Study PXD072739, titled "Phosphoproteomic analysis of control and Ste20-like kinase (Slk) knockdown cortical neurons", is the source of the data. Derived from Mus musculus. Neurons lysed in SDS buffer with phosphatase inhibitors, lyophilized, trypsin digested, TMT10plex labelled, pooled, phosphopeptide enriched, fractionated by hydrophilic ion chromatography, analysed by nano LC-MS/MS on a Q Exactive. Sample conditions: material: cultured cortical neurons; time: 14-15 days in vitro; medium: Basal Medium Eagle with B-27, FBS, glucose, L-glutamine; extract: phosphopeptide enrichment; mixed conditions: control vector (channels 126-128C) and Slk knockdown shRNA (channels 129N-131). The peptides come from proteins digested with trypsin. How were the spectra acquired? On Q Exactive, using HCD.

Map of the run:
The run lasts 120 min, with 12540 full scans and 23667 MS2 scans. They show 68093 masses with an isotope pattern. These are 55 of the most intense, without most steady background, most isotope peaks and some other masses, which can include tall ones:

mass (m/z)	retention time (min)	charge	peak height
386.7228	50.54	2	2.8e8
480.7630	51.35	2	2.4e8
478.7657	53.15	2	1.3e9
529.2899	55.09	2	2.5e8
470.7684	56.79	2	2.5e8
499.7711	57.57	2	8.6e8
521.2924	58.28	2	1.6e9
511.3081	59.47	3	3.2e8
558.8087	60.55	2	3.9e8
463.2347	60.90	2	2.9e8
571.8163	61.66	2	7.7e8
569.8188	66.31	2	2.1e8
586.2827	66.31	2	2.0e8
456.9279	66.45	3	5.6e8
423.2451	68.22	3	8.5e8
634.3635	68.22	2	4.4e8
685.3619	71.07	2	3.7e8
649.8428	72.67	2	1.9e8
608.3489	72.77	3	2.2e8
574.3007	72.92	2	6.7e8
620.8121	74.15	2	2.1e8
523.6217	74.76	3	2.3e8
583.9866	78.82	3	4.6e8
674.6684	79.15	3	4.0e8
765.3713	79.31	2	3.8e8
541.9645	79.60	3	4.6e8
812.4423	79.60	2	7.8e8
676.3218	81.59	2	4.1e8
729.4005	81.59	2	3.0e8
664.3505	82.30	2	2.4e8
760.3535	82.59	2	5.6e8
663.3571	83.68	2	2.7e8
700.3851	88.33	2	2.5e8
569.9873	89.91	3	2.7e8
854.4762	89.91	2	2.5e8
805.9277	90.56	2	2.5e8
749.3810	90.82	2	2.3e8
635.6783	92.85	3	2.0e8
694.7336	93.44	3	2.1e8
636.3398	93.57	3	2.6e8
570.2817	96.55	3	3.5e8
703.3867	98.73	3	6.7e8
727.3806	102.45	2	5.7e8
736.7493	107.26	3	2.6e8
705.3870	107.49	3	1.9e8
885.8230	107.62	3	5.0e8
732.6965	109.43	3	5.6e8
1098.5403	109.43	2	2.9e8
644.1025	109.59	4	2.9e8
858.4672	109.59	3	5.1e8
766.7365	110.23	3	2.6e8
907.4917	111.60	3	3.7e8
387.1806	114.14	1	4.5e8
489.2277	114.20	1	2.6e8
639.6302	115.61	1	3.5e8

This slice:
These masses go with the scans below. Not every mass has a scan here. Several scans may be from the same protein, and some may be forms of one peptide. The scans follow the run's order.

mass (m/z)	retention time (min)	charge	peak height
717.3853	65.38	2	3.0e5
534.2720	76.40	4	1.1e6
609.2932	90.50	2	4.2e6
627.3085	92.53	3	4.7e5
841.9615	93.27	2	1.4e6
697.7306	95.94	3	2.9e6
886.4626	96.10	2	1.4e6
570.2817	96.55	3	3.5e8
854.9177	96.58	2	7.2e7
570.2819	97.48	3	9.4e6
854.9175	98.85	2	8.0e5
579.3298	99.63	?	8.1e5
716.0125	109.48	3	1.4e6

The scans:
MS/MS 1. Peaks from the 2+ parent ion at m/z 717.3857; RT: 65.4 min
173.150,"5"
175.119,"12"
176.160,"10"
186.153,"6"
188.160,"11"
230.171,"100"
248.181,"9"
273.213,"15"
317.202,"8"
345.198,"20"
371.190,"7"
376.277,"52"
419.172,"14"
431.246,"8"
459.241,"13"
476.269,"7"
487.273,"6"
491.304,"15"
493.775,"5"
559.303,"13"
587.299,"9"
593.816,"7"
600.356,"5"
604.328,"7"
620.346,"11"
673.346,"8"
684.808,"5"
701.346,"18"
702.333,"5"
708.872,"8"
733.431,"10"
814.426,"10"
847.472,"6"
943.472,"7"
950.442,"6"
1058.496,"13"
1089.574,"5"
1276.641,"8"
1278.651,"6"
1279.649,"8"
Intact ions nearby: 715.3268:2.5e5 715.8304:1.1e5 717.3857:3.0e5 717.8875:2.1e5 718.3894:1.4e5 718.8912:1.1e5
Proposed peptide: (+229.16)-DNQNLEDK(+229.16), 0.99
Protein: Homer protein homolog 2 (Homer2, Q9QWW1)
Labelled peaks:
cleaved tag: 230.171
y1: 376.277
b1: 345.198
b4: 701.346
y2: 491.304
b7: 1058.496
a3: 559.303
b2: 459.241
y3: 620.346
y4: 733.431
b5: 814.426
b3: 587.299
a4: 673.346
precursor-NH3++: 708.872
a2: 431.246
a1: 317.202
b6: 943.472
y5: 847.472
y7: 1089.574

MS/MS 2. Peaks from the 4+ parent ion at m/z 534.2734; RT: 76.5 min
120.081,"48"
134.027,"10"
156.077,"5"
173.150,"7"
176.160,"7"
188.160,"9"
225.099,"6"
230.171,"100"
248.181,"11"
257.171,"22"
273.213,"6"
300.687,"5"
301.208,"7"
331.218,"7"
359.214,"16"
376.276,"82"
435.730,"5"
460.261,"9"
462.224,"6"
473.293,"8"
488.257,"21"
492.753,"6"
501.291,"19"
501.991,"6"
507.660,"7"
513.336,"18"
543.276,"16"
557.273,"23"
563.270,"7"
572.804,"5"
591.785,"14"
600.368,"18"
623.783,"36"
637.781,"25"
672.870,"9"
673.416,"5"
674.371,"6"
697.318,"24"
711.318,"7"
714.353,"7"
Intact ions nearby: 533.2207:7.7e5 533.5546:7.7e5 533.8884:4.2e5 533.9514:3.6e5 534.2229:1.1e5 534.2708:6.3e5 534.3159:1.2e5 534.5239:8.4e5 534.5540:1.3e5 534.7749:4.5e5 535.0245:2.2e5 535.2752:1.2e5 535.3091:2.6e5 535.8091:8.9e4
Proposed peptide: unassigned

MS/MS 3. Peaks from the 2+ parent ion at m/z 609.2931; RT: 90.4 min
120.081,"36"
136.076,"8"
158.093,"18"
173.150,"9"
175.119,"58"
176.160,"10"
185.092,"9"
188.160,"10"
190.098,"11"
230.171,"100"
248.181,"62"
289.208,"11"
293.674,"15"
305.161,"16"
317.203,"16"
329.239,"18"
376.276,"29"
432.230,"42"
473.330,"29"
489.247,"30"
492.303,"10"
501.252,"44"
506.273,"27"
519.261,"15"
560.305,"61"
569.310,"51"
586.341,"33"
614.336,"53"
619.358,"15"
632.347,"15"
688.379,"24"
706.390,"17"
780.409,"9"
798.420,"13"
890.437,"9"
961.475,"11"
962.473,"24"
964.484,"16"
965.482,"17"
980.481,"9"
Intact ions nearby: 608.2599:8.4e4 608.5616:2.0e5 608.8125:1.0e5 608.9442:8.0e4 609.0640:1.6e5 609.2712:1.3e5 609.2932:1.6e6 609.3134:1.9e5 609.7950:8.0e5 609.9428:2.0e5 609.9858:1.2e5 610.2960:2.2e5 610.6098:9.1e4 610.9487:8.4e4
Proposed peptide: (+229.16)-SDS(+79.97)LPSFR, 0.95
Protein: Microtubule-associated serine/threonine-protein kinase 4 (Mast4, Q811L6)
Labelled peaks:
cleaved tag: 230.171
precursor-H3PO4++: 560.305
y1: 175.119
b4-H3PO4: 614.336
b3-H3PO4: 501.252
b2: 432.230
immonium F: 120.081
y4-NH3: 489.247
y4: 506.273
y6-H3PO4: 688.379
y1-NH3: 158.093
b1: 317.203
y2-NH3: 305.161
y5: 619.358
b6-H3PO4: 798.420
a1: 289.208
internal-PS: 185.092

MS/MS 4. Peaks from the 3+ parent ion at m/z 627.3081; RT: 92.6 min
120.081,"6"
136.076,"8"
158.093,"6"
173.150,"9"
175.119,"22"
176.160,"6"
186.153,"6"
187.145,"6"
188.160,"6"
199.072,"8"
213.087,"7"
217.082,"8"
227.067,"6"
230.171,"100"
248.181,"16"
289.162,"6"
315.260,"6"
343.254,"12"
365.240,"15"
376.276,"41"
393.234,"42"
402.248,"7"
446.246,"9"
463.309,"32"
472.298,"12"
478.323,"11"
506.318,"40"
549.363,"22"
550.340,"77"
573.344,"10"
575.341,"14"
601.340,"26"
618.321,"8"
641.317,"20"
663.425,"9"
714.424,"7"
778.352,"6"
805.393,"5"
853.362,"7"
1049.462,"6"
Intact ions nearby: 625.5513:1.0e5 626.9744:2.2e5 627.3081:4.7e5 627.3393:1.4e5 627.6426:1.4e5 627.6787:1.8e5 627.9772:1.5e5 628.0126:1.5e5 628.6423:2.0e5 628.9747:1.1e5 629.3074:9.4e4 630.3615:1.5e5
Proposed peptide: (+229.16)-IEELEEQC(+57.02)SEINR via the M+2 peak, 0.75; else (+229.16)-IEELEEQ(+0.98)C(+57.02)SEINR via the M+1 peak, 0.20
Deamidation and a 13C precursor both add about 1 Da.
Protein: Homer protein homolog 2 (Homer2, Q9QWW1)
Labelled peaks (top candidate):
cleaved tag: 230.171
b3: 601.340
y1: 175.119
b2: 472.298
b1: 343.254
a3: 573.344
y5: 618.321
b4: 714.424
y3: 402.248
y2: 289.162
y6: 778.352
a1: 315.260
y1-NH3: 158.093

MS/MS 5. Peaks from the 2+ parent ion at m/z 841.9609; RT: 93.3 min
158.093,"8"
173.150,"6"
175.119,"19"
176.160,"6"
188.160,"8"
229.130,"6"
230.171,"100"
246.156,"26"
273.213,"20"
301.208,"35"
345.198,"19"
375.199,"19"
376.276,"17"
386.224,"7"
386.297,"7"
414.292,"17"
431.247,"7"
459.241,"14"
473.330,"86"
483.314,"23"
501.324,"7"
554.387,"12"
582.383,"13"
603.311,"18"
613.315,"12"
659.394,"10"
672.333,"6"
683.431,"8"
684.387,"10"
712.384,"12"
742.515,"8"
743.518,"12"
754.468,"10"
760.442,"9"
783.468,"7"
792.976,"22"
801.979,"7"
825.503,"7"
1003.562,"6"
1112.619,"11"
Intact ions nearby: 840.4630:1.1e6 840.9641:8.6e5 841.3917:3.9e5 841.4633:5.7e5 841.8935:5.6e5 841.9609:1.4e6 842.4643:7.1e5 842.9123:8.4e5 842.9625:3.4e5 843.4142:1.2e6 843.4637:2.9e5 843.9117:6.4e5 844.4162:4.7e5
Proposed peptide: (+229.16)-ALS(+79.97)VTAATGEPK(+229.16), 0.95; else (+229.16)-ALSVT(+79.97)AATGEPK(+229.16), 0.05
Positional isomers that this scan does not fully resolve.
Protein: Microtubule-associated serine/threonine-protein kinase 4 (Mast4, Q811L6)
Labelled peaks (top candidate):
cleaved tag: 230.171
y2: 473.330
b1: 301.208
b3-H3PO4: 483.314
precursor-H3PO4++: 792.976
a1: 273.213
y1: 376.276
b2: 414.292
b4-H3PO4: 582.383
b10-H3PO4: 1112.619
y4: 659.394
b6-H3PO4: 754.468
y5: 760.442
b5-H3PO4: 683.431
b7-H3PO4: 825.503
a2: 386.297
y8: 1003.562

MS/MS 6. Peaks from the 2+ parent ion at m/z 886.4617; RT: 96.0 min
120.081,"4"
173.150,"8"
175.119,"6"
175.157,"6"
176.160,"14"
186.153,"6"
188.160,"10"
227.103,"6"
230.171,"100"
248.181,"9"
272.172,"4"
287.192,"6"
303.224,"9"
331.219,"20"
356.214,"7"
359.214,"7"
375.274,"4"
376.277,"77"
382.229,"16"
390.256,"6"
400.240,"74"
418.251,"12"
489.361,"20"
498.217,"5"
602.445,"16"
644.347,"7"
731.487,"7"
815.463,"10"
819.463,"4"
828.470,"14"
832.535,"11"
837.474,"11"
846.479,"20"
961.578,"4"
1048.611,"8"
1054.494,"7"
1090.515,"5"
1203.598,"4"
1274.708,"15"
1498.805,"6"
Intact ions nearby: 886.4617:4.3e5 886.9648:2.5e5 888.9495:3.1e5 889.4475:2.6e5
Proposed peptide: (+229.16)-TS(+79.97)PESETELIK(+229.16), 0.95
Protein: Phospholipid-transporting ATPase IF (Atp11b, Q6DFW5)
Labelled peaks:
cleaved tag: 230.171
y1: 376.277
b2-H3PO4: 400.240
y2: 489.361
b1: 331.219
y3: 602.445
y9: 1274.708
y5: 832.535
precursor-H3PO4++: 837.474
a1: 303.224
y7: 1048.611
y4: 731.487
internal-PE: 227.103
b2: 498.217
y6: 961.578

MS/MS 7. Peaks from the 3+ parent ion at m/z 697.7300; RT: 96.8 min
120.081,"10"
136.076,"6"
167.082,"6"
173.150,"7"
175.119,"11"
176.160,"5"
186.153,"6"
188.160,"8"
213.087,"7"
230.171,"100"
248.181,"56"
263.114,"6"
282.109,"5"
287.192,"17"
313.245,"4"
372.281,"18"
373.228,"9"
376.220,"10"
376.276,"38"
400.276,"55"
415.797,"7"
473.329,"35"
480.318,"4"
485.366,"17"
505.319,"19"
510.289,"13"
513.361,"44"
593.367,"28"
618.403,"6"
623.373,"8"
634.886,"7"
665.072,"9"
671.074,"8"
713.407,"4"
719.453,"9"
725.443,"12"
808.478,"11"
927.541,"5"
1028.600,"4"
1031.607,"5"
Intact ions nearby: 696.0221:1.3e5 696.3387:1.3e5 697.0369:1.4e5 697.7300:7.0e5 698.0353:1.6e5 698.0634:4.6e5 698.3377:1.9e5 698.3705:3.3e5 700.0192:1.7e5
Proposed peptide: (+229.16)-GLIPDT(+79.97)PEEK(+229.16)PK(+229.16), 0.99
Protein: Serine racemase (Srr, Q9QZX7)
Labelled peaks:
cleaved tag: 230.171
b2: 400.276
b3: 513.361
y1: 376.276
y2: 473.329
y6++: 593.367
a2: 372.281
b1: 287.192
a3: 485.366
b5: 725.443
b6-H3PO4: 808.478
precursor-H3PO4+++: 665.072
y3++: 415.797
internal-PD: 213.087
y7-H3PO4++: 634.886
y4++: 480.318
internal-PEEK(+229.16): 713.407

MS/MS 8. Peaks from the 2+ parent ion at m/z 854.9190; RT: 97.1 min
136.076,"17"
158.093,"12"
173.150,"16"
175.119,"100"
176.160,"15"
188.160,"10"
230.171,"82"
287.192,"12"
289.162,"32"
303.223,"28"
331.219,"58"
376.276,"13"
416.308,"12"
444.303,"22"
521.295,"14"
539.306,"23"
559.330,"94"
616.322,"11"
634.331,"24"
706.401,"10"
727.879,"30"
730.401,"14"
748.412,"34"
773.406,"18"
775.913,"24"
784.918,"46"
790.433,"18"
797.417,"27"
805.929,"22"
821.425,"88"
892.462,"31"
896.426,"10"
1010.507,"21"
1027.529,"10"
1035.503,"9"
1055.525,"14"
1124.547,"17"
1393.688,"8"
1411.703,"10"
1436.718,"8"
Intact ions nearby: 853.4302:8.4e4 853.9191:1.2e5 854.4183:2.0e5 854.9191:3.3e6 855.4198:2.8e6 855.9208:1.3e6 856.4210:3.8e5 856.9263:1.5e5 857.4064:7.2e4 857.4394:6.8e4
Proposed peptide: (+229.16)-TIDFDAYS(+79.97)VGRR, 0.99
Protein: Dihydropyrimidinase-related protein 1 (Crmp1, Q6P1J1)
Labelled peaks:
y1: 175.119
b3: 559.330
b5: 821.425
cleaved tag: 230.171
b1: 331.219
b6: 892.462
a1: 303.223
b2: 444.303
precursor-H3PO4++: 805.929
y7-H3PO4: 790.433
immonium Y: 136.076
b8-H3PO4: 1124.547
b7: 1055.525
y1-NH3: 158.093
a2: 416.308
a7: 1027.529
b4: 706.401

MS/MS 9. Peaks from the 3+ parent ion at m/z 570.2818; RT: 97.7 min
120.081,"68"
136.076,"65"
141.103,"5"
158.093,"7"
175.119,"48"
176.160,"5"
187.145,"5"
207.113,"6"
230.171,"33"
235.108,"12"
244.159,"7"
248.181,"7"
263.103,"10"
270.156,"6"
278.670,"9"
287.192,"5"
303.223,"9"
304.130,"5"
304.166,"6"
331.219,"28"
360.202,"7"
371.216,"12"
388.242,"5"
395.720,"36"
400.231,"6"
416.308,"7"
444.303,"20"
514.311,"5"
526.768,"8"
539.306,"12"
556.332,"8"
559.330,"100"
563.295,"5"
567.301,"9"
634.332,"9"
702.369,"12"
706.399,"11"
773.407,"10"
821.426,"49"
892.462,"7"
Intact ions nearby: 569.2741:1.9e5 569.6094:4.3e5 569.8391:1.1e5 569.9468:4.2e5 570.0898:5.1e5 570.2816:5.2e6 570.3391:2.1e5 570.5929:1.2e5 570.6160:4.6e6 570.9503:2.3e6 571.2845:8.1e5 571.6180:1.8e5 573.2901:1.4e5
Same neutral mass as scan 8, at another charge. Recurring here: scan 8's b1, b2, b3, b4, b5, b6 and y1.
Proposed peptide: (+229.16)-TIDFDAYS(+79.97)VGRR, 0.99
Protein: Dihydropyrimidinase-related protein 1 (Crmp1, Q6P1J1)
Labelled peaks:
b3: 559.330
immonium F: 120.081
immonium Y: 136.076
b5: 821.426
y1: 175.119
y7-H3PO4++: 395.720
cleaved tag: 230.171
b1: 331.219
b2: 444.303
y3-NH3: 371.216
internal-AY: 235.108
b4: 706.399
internal-DF: 263.103
a1: 303.223
y5-H3PO4++: 278.670
y9-H3PO4++: 526.768
y5-H3PO4: 556.332
y6-H3PO4++: 360.202
y4++: 244.159
y1-NH3: 158.093
a2: 416.308
b6: 892.462
internal-AY-CO: 207.113
y3: 388.242

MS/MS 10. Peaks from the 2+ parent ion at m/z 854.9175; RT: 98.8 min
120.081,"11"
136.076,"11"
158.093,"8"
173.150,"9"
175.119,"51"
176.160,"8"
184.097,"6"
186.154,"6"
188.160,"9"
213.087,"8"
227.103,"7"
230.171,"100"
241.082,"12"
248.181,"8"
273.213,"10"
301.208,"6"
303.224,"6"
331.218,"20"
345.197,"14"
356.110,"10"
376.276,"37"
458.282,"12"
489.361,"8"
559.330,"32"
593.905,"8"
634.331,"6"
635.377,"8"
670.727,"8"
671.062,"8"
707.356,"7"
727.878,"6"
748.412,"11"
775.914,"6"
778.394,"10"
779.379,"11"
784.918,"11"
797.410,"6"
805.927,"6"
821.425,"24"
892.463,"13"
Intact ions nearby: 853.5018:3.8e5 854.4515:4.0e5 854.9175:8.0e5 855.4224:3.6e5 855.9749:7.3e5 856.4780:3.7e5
Same precursor as scan 8, but 2 min later. The peaks in common include that scan's b1, b3, b5, b6 and y1.
Proposed peptide: (+229.16)-TIDFDAYS(+79.97)VGRR, 0.85
Protein: Dihydropyrimidinase-related protein 1 (Crmp1, Q6P1J1)
Labelled peaks:
cleaved tag: 230.171
y1: 175.119
b3: 559.330
b5: 821.425
b1: 331.218
b6: 892.463
immonium F: 120.081
immonium Y: 136.076
y1-NH3: 158.093
precursor-H3PO4++: 805.927
a1: 303.224

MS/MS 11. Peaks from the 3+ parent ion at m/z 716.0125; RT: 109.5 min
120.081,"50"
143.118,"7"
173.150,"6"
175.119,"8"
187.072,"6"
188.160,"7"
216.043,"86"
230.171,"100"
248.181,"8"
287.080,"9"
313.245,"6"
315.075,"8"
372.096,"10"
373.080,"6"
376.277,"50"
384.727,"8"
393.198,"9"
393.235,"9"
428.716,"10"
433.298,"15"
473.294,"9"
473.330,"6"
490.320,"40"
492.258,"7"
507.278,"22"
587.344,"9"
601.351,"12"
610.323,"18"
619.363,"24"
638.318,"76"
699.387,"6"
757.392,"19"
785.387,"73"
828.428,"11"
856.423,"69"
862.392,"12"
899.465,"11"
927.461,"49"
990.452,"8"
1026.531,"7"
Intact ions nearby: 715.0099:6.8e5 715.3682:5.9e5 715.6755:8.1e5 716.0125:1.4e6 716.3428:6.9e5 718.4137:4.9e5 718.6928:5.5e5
Proposed peptide: (+229.16)-YGGMFAAVEGAY(+79.97)ENK(+229.16) via the M+1 peak, 0.99
Protein: Dihydropyrimidinase-related protein 1 (Crmp1, Q6P1J1)
Labelled peaks:
cleaved tag: 230.171
immonium Y(ph): 216.043
b4: 638.318
b5: 785.387
b6: 856.423
immonium F: 120.081
y1: 376.277
b7: 927.461
y2: 490.320
y3: 619.363
b3: 507.278
a5: 757.392
a4: 610.323
y3-H2O: 601.351
y4: 862.392
a6: 828.428
a7: 899.465
internal-GAY(+79.97): 372.096
b1: 393.235
internal-AY(+79.97)-CO: 287.080
y2-NH3: 473.294
y6: 990.452
internal-AY(+79.97): 315.075
b8: 1026.531
internal-EG: 187.072
internal-Y(+79.97)E: 373.080

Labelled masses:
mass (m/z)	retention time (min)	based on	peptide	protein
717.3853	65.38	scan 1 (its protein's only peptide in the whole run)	(+229.16)-DNQNLEDK(+229.16)	Homer2 (rests on one peptide)
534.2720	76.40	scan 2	unassigned	-
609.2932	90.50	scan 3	(+229.16)-SDS(+79.97)LPSFR	Mast4
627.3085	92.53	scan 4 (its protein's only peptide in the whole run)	(+229.16)-IEELEEQC(+57.02)SEINR via the M+2 peak (uncertain)	Homer2 (rests on one peptide)
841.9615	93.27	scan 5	(+229.16)-ALS(+79.97)VTAATGEPK(+229.16) (site uncertain)	Mast4
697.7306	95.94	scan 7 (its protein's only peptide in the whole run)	(+229.16)-GLIPDT(+79.97)PEEK(+229.16)PK(+229.16)	Srr (rests on one peptide)
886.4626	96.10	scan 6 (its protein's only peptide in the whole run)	(+229.16)-TS(+79.97)PESETELIK(+229.16)	Atp11b (rests on one peptide)
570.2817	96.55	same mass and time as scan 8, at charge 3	(+229.16)-TIDFDAYS(+79.97)VGRR	Crmp1
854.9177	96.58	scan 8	(+229.16)-TIDFDAYS(+79.97)VGRR	Crmp1
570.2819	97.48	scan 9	(+229.16)-TIDFDAYS(+79.97)VGRR	Crmp1
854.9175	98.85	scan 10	(+229.16)-TIDFDAYS(+79.97)VGRR	Crmp1
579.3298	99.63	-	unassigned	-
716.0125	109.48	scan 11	(+229.16)-YGGMFAAVEGAY(+79.97)ENK(+229.16) via the M+1 peak	Crmp1

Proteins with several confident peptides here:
- Scans 1 and 4: 2 peptides of Homer protein homolog 2 (Homer2, Q9QWW1). These scans cover residues 229-241 and 297-304 of its 354 residues.
- Scans 3 and 5: 2 peptides of Microtubule-associated serine/threonine-protein kinase 4 (Mast4, Q811L6). These scans cover residues 2515-2522 and 2547-2558 of its 2618 residues.
- Scans 8, 9, 10 and 11: 2 peptides of Dihydropyrimidinase-related protein 1 (Crmp1, Q6P1J1). These scans cover residues 32-58 of its 686 residues.